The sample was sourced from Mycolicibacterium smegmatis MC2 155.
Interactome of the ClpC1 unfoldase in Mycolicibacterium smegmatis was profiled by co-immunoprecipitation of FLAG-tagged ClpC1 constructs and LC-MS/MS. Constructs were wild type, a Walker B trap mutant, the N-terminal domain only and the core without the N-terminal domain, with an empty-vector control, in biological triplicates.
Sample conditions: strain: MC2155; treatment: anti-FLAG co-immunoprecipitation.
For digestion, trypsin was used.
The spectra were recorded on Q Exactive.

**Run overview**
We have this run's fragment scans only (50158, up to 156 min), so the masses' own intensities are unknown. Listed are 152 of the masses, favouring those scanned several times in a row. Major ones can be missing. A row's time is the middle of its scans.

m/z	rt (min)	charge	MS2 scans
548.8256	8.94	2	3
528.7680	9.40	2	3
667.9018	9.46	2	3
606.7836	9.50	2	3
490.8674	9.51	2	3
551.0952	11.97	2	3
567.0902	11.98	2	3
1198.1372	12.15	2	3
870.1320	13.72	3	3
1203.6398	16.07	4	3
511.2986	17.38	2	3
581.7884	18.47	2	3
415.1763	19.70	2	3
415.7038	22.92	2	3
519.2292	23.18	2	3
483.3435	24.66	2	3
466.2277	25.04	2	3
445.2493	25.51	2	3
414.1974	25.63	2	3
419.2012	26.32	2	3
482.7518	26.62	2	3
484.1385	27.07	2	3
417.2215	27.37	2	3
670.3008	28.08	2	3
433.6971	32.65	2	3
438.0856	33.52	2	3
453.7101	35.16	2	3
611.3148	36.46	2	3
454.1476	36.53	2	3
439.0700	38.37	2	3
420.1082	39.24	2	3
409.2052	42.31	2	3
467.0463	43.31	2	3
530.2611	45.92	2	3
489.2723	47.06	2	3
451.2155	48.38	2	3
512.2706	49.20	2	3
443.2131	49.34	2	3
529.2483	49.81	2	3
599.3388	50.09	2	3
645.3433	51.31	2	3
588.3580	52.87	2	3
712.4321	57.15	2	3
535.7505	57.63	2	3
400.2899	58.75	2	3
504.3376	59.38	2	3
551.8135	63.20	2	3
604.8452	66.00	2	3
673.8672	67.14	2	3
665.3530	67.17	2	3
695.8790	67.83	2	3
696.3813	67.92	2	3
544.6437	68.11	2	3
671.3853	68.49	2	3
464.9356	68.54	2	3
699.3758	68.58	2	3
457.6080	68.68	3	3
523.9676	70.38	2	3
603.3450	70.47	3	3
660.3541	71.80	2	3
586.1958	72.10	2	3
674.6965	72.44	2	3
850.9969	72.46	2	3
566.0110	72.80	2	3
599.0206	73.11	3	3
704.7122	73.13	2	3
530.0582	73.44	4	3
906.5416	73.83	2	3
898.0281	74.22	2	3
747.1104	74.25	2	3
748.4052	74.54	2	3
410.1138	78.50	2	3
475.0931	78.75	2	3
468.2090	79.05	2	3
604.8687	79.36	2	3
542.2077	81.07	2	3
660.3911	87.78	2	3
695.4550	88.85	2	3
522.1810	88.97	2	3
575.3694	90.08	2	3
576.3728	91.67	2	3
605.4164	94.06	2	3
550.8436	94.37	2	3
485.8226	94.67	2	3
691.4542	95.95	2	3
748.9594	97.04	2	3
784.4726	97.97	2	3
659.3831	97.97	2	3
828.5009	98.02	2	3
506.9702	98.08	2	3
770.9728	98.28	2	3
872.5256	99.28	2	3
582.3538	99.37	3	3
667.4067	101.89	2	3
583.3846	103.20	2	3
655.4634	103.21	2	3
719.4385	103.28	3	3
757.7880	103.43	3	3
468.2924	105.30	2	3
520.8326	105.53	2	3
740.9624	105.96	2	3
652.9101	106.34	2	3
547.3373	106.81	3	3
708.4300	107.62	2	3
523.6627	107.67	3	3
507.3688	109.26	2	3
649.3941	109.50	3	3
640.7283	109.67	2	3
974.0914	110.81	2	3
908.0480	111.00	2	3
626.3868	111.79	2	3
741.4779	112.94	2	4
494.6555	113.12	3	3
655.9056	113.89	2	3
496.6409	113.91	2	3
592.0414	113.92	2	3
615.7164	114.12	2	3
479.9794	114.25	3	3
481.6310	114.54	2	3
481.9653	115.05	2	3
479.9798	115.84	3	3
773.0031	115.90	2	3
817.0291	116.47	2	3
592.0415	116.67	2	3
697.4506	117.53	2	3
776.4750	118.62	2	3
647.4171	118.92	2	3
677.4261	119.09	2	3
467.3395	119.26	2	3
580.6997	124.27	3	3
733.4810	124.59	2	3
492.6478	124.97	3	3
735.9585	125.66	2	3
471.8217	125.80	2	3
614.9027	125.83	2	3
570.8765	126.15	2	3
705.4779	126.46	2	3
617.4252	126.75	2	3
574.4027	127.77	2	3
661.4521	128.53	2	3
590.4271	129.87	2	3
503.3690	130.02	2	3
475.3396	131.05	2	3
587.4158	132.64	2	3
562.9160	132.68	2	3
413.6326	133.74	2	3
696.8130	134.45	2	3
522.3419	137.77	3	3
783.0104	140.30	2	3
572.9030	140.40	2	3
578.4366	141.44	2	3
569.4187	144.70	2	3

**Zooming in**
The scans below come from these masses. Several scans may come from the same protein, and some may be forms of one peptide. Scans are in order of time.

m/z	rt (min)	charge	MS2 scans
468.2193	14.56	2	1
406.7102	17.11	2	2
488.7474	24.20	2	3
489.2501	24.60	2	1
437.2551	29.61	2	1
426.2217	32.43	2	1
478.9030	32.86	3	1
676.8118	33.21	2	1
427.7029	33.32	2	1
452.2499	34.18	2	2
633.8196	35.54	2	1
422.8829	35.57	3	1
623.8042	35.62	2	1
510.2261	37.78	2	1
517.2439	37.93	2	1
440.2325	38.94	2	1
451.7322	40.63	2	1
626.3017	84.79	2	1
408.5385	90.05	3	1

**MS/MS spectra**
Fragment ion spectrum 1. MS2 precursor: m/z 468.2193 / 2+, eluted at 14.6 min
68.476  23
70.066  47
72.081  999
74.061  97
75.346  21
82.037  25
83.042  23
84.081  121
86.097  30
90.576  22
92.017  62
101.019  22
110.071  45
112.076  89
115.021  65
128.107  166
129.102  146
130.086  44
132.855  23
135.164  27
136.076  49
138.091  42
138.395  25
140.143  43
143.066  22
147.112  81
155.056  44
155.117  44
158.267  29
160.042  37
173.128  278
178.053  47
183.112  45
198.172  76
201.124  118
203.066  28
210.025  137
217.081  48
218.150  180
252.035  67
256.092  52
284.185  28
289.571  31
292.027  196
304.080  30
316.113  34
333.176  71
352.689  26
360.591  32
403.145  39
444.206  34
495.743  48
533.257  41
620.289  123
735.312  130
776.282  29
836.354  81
Fragment annotation: 147.112 [y1], 218.150 [y2], 333.176 [y3], 533.257 [y5], 620.289 [y6], 735.312 [y7], 836.354 [y8], 201.124 [b2], 129.102 [y1-H2O], 130.086 [y1-NH3], 444.206 [y4-H2O], 183.112 [b2-H2O], 173.128 [a2], 203.066 [DS internal], 217.081 [TD internal], 316.113 [AED internal], 403.145 [DSAE internal], 72.081 [immonium V], 74.061 [immonium T], 84.081 [immonium K-NH3]
Hits:
1) VTDSAEDAK (confident)
Protein: Succinate--CoA ligase [ADP-forming] subunit beta (sucC, A0R3M4)

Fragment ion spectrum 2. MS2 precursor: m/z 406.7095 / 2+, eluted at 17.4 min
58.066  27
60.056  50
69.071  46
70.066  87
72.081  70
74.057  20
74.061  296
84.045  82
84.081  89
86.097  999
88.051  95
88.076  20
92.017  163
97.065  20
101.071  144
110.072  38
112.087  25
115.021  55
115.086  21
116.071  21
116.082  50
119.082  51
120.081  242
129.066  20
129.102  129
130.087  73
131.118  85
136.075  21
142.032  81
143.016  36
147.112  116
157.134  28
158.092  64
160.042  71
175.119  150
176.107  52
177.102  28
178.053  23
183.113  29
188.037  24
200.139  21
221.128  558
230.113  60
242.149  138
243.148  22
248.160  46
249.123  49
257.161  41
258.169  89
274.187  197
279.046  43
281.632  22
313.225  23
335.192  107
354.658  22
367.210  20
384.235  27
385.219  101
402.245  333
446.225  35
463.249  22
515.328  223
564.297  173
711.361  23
Fragment annotation: 147.112 [y1], 248.160 [y2], 335.192 [y3], 463.249 [y4], 564.297 [y5], 711.361 [y6], 249.123 [b2], 129.102 [y1-H2O], 130.087 [y1-NH3], 446.225 [y4-NH3], 74.061 [a1], 221.128 [a2], 84.045 [immonium Q-NH3], 84.081 [immonium K-NH3], 101.071 [immonium Q], 120.081 [immonium F]
Hits:
1) TFTQSTK (confident)
Protein: Alanine aminotransferase (aspC, I7G268)

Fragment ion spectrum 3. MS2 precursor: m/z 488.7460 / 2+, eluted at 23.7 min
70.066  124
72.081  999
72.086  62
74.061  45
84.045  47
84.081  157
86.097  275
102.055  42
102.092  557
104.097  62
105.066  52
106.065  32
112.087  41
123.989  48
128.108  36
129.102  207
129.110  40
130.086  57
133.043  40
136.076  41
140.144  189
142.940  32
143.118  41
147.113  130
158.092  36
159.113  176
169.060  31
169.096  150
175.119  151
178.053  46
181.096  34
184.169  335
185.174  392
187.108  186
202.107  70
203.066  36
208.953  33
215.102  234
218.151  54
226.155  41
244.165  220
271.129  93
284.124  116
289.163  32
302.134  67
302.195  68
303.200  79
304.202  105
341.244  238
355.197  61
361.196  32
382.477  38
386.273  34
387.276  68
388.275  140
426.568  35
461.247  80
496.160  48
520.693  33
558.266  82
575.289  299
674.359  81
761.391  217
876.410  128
Fragment annotation: 175.119 [y1], 289.163 [y2], 461.247 [y4], 575.289 [y5], 674.359 [y6], 761.391 [y7], 876.410 [y8], 215.102 [b2], 302.134 [b3], 158.092 [y1-NH3], 558.266 [y5-NH3], 284.124 [b3-H2O], 187.108 [a2], 72.081 [immonium V], 74.061 [immonium T], 112.087 [immonium R-NH3]
Hits:
1) VDSVNTANR isolated at M+1 (confident)
Protein: Large ribosomal subunit protein uL23 (rplW, A0QSD3)

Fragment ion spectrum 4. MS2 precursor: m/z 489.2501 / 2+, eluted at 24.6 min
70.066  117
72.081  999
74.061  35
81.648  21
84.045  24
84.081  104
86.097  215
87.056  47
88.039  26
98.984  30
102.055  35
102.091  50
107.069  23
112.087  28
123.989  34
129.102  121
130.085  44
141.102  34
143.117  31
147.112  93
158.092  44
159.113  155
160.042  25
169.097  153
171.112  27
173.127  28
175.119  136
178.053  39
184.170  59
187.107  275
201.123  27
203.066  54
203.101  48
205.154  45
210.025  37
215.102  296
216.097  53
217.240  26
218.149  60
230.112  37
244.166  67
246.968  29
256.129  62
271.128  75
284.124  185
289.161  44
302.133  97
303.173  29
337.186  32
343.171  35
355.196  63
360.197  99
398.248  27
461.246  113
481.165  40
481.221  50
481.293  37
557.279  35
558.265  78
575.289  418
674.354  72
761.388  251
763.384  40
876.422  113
Fragment annotation: 175.119 [y1], 289.161 [y2], 360.197 [y3], 461.246 [y4], 575.289 [y5], 674.354 [y6], 761.388 [y7], 876.422 [y8], 215.102 [b2], 302.133 [b3], 158.092 [y1-NH3], 343.171 [y3-NH3], 557.279 [y5-H2O], 558.265 [y5-NH3], 284.124 [b3-H2O], 187.107 [a2], 203.066 [DS internal], 216.097 [NT internal], 72.081 [immonium V], 74.061 [immonium T], 87.056 [immonium N], 88.039 [immonium D], 112.087 [immonium R-NH3]
Hits:
1) VDSVNTANR isolated at M+2 (confident)
Protein: Large ribosomal subunit protein uL23 (rplW, A0QSD3)

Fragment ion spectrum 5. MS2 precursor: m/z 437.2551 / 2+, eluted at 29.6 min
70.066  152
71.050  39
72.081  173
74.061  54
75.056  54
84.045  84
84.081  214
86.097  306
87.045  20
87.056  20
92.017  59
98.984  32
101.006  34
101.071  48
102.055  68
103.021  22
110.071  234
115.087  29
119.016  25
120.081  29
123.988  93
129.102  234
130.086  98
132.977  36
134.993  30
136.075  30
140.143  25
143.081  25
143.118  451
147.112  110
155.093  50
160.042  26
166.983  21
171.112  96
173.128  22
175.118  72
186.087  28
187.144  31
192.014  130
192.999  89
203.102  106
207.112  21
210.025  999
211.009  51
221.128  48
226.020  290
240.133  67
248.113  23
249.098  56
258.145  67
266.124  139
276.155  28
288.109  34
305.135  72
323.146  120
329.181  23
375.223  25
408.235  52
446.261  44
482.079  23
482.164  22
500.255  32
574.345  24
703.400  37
Fragment annotation: 147.112 [y1], 276.155 [y2], 375.223 [y3], 446.261 [y4], 703.400 [y6], 171.112 [b2], 129.102 [y1-H2O], 130.086 [y1-NH3], 258.145 [y2-H2O], 143.118 [a2], 329.181 [EKA internal], 72.081 [immonium V], 84.045 [immonium E-H2O], 84.081 [immonium K-NH3], 86.097 [immonium L/I], 102.055 [immonium E]
Hits:
1) GIEKAVEK (confident)
Protein: Chaperonin GroEL 2 (groEL2, A0QQU5)

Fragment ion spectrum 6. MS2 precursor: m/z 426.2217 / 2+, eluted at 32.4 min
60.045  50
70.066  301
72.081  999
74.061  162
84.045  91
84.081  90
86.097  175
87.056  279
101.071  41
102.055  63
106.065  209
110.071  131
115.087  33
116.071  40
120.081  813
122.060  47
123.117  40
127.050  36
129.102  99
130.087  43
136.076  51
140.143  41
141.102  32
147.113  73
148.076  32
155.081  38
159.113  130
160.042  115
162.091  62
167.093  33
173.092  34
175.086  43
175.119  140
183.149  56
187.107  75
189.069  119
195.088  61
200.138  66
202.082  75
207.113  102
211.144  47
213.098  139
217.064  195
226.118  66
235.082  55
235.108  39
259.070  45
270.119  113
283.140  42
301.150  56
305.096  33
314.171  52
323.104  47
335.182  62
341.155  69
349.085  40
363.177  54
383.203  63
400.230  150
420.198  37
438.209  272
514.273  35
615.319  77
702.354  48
Fragment annotation: 213.098 [y2], 270.119 [y3], 341.155 [y4], 438.209 [y5], 187.107 [b2], 301.150 [b3], 195.088 [y2-H2O], 283.140 [b3-H2O], 159.113 [a2], 226.118 [PAG internal], 363.177 [PAGH internal], 60.045 [immonium S], 70.066 [immonium P], 72.081 [immonium V], 86.097 [immonium L/I], 87.056 [immonium N], 110.071 [immonium H]
Hits:
1) VSNLPAGHG (probable)
Protein: Chaperonin GroEL 2 (groEL2, A0QQU5)

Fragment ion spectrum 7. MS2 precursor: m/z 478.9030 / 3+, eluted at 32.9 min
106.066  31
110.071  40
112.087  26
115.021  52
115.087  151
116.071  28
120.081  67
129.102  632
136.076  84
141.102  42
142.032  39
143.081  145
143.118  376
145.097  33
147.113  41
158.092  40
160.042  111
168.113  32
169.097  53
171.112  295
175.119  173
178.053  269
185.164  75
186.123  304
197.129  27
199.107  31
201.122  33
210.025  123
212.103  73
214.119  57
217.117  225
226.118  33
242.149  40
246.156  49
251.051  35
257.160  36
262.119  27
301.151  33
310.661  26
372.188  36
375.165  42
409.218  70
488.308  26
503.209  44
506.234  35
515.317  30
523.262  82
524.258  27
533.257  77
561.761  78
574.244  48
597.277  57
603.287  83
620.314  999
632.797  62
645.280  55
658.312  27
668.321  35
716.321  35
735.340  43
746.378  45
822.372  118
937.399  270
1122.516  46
Fragment annotation: 175.119 [y1], 246.156 [y2], 409.218 [y3], 523.262 [y4], 620.314 [y5], 310.661 [y5^2+], 735.340 [y6], 822.372 [y7], 937.399 [y8], 1122.516 [y10], 561.761 [y10^2+], 597.277 [y11^2+], 632.797 [y12^2+], 668.321 [y13^2+], 171.112 [b2], 242.149 [b3], 158.092 [y1-NH3], 506.234 [y4-NH3], 603.287 [y5-NH3], 143.118 [a2], 115.087 [AA-CO internal], 143.081 [AA internal], 186.123 [GK internal], 212.103 [PN internal], 214.119 [AAA internal], 257.160 [AGK internal], 301.151 [GKD internal], 372.188 [AGKD internal], 375.165 [PNY internal], 112.087 [immonium R-NH3], 136.076 [immonium Y]
Hits:
1) VAAAGKDSDPNYAR (confident)
Protein: DUF3052 domain-containing protein (MSMEI_4221, I7G4W9)

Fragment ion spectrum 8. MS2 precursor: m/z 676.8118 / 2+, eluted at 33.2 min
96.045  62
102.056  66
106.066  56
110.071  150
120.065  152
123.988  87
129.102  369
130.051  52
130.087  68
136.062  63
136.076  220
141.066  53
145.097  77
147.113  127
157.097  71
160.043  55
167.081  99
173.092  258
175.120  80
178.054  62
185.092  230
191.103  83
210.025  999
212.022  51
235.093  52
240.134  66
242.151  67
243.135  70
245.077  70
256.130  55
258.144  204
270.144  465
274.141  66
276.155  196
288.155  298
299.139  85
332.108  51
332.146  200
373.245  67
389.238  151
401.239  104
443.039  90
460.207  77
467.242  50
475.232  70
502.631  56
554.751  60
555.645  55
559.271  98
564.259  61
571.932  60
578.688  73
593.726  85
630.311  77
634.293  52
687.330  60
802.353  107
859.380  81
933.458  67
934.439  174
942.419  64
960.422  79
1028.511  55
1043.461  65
Fragment annotation: 120.065 [y1], 191.103 [y2], 460.207 [b4], 559.271 [b5], 630.311 [b6], 687.330 [b7], 802.353 [b8], 859.380 [b9], 960.422 [b10], 102.056 [y1-H2O], 173.092 [y2-H2O], 274.141 [y3-H2O], 942.419 [b10-H2O], 1043.461 [b11-H2O]
Hits:
1) KTDDVAGDGTTTAT (confident)
Protein: Chaperonin GroEL 2 (groEL2, A0QQU5)

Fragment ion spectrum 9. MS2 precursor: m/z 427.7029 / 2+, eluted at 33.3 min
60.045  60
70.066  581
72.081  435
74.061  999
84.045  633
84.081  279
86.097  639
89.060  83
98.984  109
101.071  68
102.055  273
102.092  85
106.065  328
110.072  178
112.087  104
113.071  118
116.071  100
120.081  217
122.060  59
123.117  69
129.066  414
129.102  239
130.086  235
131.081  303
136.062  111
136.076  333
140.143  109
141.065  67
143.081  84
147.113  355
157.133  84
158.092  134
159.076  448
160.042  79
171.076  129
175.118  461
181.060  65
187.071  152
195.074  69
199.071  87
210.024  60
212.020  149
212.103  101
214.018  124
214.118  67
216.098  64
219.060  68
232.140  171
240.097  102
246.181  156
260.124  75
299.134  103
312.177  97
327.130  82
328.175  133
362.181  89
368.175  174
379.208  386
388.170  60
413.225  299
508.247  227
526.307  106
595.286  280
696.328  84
Fragment annotation: 175.118 [y1], 232.140 [y2], 379.208 [y3], 508.247 [y4], 595.286 [y5], 696.328 [y6], 159.076 [b2], 260.124 [b3], 158.092 [y1-NH3], 362.181 [y3-NH3], 368.175 [y7-H2O^2+], 141.065 [b2-H2O], 74.061 [a1], 131.081 [a2], 60.045 [immonium S], 84.045 [immonium E-H2O], 102.055 [immonium E], 112.087 [immonium R-NH3], 120.081 [immonium F]
Hits:
1) TGTSEFGR (confident)
Protein: GMP synthase [glutamine-hydrolyzing] (guaA, A0QSV0)

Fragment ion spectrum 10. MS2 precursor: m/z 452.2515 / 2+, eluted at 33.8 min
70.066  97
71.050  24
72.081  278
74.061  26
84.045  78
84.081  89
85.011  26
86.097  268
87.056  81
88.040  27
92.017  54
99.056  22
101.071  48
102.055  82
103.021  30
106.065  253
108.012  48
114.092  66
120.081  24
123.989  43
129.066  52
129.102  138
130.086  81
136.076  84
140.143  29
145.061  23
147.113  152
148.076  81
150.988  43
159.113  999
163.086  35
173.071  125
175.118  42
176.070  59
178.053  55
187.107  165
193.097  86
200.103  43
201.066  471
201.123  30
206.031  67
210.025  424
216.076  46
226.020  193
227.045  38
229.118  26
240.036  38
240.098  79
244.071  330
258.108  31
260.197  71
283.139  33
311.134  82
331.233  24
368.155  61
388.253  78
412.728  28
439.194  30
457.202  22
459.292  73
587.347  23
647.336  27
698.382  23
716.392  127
Fragment annotation: 147.113 [y1], 260.197 [y2], 331.233 [y3], 388.253 [y4], 459.292 [y5], 587.347 [y6], 716.392 [y7], 187.107 [b2], 129.102 [y1-H2O], 130.086 [y1-NH3], 698.382 [y7-H2O], 159.113 [a2], 200.103 [AGA internal], 72.081 [immonium V], 84.045 [immonium E-H2O], 84.081 [immonium K-NH3], 86.097 [immonium L/I], 101.071 [immonium Q], 102.055 [immonium E]
Hits:
1) SVEQAGALK isolated at M+1 (confident)
Protein: Adenylate kinase (adk, A0QSH8)

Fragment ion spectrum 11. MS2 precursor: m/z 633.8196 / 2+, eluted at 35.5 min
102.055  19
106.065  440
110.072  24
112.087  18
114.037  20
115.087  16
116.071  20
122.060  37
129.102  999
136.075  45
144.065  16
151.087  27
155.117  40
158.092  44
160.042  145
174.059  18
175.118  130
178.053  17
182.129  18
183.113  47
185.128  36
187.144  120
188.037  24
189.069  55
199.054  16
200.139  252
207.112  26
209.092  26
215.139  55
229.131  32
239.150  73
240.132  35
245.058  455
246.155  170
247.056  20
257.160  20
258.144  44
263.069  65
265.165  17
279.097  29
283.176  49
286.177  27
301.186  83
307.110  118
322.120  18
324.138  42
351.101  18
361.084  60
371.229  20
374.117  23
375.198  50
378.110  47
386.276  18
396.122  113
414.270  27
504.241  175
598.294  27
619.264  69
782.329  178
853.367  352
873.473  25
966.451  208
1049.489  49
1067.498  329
Fragment annotation: 175.118 [y1], 246.155 [y2], 375.198 [y3], 504.241 [y4], 619.264 [y5], 782.329 [y6], 853.367 [y7], 966.451 [y8], 1067.498 [y9], 598.294 [y10^2+], 200.139 [b2], 301.186 [b3], 414.270 [b4], 158.092 [y1-NH3], 229.131 [y2-NH3], 1049.489 [y9-H2O], 182.129 [b2-H2O], 183.113 [b2-NH3], 283.176 [b3-H2O], 386.276 [a4], 185.128 [IA internal], 187.144 [TI-CO internal], 215.139 [TI internal], 279.097 [YD internal], 286.177 [TIA internal], 374.117 [DEE internal], 102.055 [immonium E], 112.087 [immonium R-NH3], 136.075 [immonium Y]
Hits:
1) AKTIAYDEEAR (confident)
Protein: Chaperonin GroEL 2 (groEL2, A0QQU5)

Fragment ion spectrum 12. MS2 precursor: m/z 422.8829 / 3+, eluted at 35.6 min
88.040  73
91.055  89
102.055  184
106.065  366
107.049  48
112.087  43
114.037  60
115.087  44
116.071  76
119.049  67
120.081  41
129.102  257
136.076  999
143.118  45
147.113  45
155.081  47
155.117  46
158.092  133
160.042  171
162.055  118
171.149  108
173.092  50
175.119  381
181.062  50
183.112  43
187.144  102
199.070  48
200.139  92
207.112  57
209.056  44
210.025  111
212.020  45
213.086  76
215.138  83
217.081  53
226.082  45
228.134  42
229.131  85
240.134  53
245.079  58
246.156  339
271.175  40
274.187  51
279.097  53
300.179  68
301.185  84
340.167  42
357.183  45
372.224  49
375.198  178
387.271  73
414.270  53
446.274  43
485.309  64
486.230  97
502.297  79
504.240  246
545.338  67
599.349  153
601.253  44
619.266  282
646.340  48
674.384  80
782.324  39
Same neutral mass as scan 11, in a different charge state and at about the same time. Shared peaks include that scan's b3, b4, y1, y2, y3, y4, y5 and y6.
Fragment annotation: 175.119 [y1], 246.156 [y2], 375.198 [y3], 504.240 [y4], 619.266 [y5], 782.324 [y6], 200.139 [b2], 301.185 [b3], 414.270 [b4], 485.309 [b5], 158.092 [y1-NH3], 229.131 [y2-NH3], 357.183 [y3-H2O], 486.230 [y4-H2O], 601.253 [y5-H2O], 183.112 [b2-NH3], 187.144 [TI-CO internal], 215.138 [TI internal], 279.097 [YD internal], 88.040 [immonium D], 102.055 [immonium E], 112.087 [immonium R-NH3], 136.076 [immonium Y]
Hits:
1) AKTIAYDEEAR (confident)
Protein: Chaperonin GroEL 2 (groEL2, A0QQU5)

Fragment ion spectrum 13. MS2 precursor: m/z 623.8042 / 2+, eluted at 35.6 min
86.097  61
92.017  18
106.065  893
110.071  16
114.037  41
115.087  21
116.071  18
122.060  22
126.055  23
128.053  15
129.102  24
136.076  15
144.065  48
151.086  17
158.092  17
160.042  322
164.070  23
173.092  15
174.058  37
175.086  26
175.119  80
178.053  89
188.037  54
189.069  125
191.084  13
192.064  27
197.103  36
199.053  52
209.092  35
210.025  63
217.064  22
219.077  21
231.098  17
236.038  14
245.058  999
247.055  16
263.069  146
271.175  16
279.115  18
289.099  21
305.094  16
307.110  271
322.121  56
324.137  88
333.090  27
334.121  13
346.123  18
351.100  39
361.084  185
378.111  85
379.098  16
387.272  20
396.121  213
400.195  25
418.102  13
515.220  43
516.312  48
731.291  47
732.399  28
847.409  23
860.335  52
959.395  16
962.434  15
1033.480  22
Fragment annotation: 175.119 [y1], 387.272 [y3], 516.312 [y4], 732.399 [y6], 847.409 [y7], 962.434 [y8], 1033.480 [y9], 400.195 [b4], 515.220 [b5], 731.291 [b7], 860.335 [b8], 959.395 [b9], 158.092 [y1-NH3], 271.175 [y2-NH3], 197.103 [b2-NH3], 86.097 [immonium L/I]
Hits:
1) GRADDTDEVIR (probable)
Protein: Adenylate kinase (adk, A0QSH8)

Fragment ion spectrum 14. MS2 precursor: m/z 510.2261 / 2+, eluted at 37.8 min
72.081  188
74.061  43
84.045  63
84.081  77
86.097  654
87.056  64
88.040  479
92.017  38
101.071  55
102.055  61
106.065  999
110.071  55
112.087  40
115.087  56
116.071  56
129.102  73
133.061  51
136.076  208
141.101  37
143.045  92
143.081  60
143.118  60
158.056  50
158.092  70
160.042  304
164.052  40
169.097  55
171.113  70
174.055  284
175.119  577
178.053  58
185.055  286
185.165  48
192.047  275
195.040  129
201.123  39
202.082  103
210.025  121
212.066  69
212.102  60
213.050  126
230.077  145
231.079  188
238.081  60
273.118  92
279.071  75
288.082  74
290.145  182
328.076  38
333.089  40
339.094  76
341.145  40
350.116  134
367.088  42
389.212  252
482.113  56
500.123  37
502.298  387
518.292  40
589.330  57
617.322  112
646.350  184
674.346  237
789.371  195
Fragment annotation: 175.119 [y1], 290.145 [y2], 389.212 [y3], 502.298 [y4], 617.322 [y5], 674.346 [y6], 789.371 [y7], 230.077 [b2], 158.092 [y1-NH3], 273.118 [y2-NH3], 212.066 [b2-H2O], 213.050 [b2-NH3], 328.076 [b3-NH3], 500.123 [b5-NH3], 88.040 [a1], 202.082 [a2], 288.082 [DGD internal], 72.081 [immonium V], 86.097 [immonium L/I], 87.056 [immonium N], 112.087 [immonium R-NH3]
Hits:
1) DNDGDLVDR isolated at M+1 (confident)
Protein: DUF3052 domain-containing protein (MSMEI_4221, I7G4W9)

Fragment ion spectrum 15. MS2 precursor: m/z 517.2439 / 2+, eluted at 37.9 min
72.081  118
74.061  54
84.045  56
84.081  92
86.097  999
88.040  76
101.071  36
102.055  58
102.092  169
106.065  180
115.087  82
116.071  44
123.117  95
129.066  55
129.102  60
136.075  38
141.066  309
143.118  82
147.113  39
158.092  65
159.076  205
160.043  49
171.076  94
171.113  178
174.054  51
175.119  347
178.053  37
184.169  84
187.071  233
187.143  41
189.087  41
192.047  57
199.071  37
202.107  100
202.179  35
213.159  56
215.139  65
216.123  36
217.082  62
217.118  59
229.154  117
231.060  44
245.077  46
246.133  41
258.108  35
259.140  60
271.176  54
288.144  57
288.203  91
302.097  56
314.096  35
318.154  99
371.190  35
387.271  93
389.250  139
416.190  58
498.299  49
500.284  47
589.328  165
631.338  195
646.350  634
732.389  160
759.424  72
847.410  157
Compared with scan 13, the neutral mass is about 213.12 Da lighter. Recurring here: scan 13's y1, y3, y6 and y7. Shifted by that mass: scan 13's b4 to 187.071 (b2 here), b5 to 302.097 (b3 here).
Fragment annotation: 175.119 [y1], 288.203 [y2], 387.271 [y3], 631.338 [y5], 732.389 [y6], 847.410 [y7], 187.071 [b2], 302.097 [b3], 158.092 [y1-NH3], 271.176 [y2-NH3], 498.299 [y4-H2O], 159.076 [a2], 72.081 [immonium V], 74.061 [immonium T], 84.045 [immonium E-H2O], 86.097 [immonium L/I], 88.040 [immonium D], 102.055 [immonium E]
Hits:
1) ADDTDEVIR (confident)
Protein: Adenylate kinase (adk, A0QSH8)

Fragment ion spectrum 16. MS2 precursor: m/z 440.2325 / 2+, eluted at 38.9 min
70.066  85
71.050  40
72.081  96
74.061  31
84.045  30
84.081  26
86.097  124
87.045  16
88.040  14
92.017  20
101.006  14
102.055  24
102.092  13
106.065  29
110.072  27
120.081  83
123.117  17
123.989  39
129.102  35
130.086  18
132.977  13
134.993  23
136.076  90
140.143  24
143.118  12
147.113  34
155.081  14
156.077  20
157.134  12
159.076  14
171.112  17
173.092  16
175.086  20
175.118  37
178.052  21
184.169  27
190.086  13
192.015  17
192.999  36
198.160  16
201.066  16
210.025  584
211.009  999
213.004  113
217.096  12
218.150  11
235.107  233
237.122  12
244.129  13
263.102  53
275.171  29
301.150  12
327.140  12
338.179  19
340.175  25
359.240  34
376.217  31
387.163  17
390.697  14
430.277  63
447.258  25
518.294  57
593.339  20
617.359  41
Fragment annotation: 147.113 [y1], 218.150 [y2], 275.171 [y3], 376.217 [y4], 447.258 [y5], 518.294 [y6], 617.359 [y7], 263.102 [b2], 129.102 [y1-H2O], 130.086 [y1-NH3], 88.040 [a1], 235.107 [a2], 72.081 [immonium V], 74.061 [immonium T], 84.081 [immonium K-NH3], 120.081 [immonium F]
Hits:
1) DFVAATGAK (confident)
Protein: GMP synthase [glutamine-hydrolyzing] (guaA, A0QSV0)

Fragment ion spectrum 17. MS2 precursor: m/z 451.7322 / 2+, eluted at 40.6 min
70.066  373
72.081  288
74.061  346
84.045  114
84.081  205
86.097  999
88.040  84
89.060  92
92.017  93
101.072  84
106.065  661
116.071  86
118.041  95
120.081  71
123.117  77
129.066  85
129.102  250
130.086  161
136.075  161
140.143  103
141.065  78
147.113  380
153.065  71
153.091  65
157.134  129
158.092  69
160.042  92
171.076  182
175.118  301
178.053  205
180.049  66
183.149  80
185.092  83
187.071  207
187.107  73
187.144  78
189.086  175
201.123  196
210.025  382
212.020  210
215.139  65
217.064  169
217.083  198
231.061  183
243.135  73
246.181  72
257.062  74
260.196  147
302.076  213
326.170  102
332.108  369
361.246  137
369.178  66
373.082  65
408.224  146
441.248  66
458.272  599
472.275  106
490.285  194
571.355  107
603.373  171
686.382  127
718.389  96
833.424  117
Fragment annotation: 175.118 [y1], 458.272 [y4], 571.355 [y5], 686.382 [y6], 217.083 [b2], 332.108 [b3], 158.092 [y1-NH3], 441.248 [y4-NH3], 74.061 [a1], 189.086 [a2], 326.170 [DIP internal], 70.066 [immonium P], 72.081 [immonium V], 86.097 [immonium L/I], 88.040 [immonium D]
Hits:
1) TDDIPSVR (probable)
Protein: O-succinylhomoserine sulfhydrylase (metZ, I7FEA6)

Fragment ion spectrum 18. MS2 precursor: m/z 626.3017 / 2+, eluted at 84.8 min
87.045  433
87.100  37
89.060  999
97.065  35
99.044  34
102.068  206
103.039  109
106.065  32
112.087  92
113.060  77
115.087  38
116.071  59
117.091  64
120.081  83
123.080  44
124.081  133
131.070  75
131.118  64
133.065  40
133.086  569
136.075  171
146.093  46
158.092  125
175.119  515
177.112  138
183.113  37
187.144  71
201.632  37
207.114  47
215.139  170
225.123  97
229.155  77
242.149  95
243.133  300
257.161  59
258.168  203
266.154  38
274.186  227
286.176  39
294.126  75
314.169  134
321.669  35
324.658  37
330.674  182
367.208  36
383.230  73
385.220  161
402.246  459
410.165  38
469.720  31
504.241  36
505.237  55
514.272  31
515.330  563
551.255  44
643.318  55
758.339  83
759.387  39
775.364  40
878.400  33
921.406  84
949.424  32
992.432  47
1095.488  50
Fragment annotation: 175.119 [y1], 330.674 [y5^2+], 775.364 [y6], 469.720 [y7^2+], 505.237 [y8^2+], 243.133 [b2], 314.169 [b3], 158.092 [y1-NH3], 514.272 [y4-NH3], 643.318 [y5-NH3], 321.669 [y5-H2O^2+], 758.339 [y6-NH3], 921.406 [y7-NH3], 992.432 [y8-NH3], 225.123 [b2-H2O], 215.139 [a2], 286.176 [a3], 112.087 [immonium R-NH3], 136.075 [immonium Y]
Hits:
1) (+27.99)-TIAYDEEARR (probable)
Protein: Chaperonin GroEL 2 (groEL2, A0QQU5)

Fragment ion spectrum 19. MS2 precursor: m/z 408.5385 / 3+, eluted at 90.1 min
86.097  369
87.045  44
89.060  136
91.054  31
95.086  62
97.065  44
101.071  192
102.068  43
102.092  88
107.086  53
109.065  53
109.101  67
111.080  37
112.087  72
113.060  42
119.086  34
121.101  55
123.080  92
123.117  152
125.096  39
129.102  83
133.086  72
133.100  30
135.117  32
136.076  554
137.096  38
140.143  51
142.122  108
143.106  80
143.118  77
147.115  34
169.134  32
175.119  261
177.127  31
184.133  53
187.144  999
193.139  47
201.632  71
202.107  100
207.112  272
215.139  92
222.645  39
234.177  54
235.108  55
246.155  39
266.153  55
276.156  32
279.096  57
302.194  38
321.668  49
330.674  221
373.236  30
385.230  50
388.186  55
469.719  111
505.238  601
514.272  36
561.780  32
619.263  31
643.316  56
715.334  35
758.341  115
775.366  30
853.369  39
Relative to scan 18, the neutral mass is about 28.00 Da lighter. The peaks in common include scan 18's y1, y5^2+, y6, y7^2+ and y8^2+. Moved by the same mass: that scan's b2 to 215.139.
Fragment annotation: 175.119 [y1], 201.632 [y3^2+], 266.153 [y4^2+], 330.674 [y5^2+], 775.366 [y6], 388.186 [y6^2+], 469.719 [y7^2+], 505.238 [y8^2+], 561.780 [y9^2+], 215.139 [b2], 385.230 [y3-NH3], 514.272 [y4-NH3], 643.316 [y5-NH3], 321.668 [y5-H2O^2+], 758.341 [y6-NH3], 187.144 [a2], 207.112 [AY-CO internal], 235.108 [AY internal], 279.096 [YD internal], 86.097 [immonium L/I], 112.087 [immonium R-NH3], 136.076 [immonium Y]
Hits:
1) TIAYDEEARR (confident)
Protein: Chaperonin GroEL 2 (groEL2, A0QQU5)

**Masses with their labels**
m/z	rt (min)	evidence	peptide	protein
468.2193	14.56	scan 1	VTDSAEDAK	sucC
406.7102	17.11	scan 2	TFTQSTK	aspC
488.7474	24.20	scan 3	VDSVNTANR isolated at M+1	rplW
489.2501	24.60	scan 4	VDSVNTANR isolated at M+2	rplW
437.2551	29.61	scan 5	GIEKAVEK	groEL2
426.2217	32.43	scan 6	VSNLPAGHG	groEL2
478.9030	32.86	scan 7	VAAAGKDSDPNYAR	DUF3052 domain-containing protein (I7G4W9)
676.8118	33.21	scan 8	KTDDVAGDGTTTAT	groEL2
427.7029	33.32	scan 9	TGTSEFGR	guaA
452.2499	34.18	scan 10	SVEQAGALK isolated at M+1	adk
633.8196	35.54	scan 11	AKTIAYDEEAR	groEL2
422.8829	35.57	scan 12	AKTIAYDEEAR	groEL2
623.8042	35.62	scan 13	GRADDTDEVIR	adk
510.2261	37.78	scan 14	DNDGDLVDR isolated at M+1	DUF3052 domain-containing protein (I7G4W9)
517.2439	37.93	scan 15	ADDTDEVIR	adk
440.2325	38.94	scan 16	DFVAATGAK	guaA
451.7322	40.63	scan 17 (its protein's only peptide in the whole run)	TDDIPSVR	metZ (rests on one peptide)
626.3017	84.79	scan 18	(+27.99)-TIAYDEEARR	groEL2
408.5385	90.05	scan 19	TIAYDEEARR	groEL2

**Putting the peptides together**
- Scans 5, 6, 8, 11, 12, 18 and 19: 5 peptides of Chaperonin GroEL 2 (groEL2, A0QQU5). These scans cover residues 2-13, 79-92, 118-125 and 466-474 of its 541 residues.
- Scans 7 and 14: 2 peptides of DUF3052 domain-containing protein (MSMEI_4221, I7G4W9). These scans cover residues 2-15 and 68-76 of its 145 residues.
- Scans 9 and 16: 2 peptides of GMP synthase [glutamine-hydrolyzing] (guaA, A0QSV0). These scans cover residues 102-109 and 266-274 of its 520 residues.
- Scans 10, 13 and 15: 3 peptides of Adenylate kinase (adk, A0QSH8). These scans cover residues 89-97 and 128-138 of its 181 residues.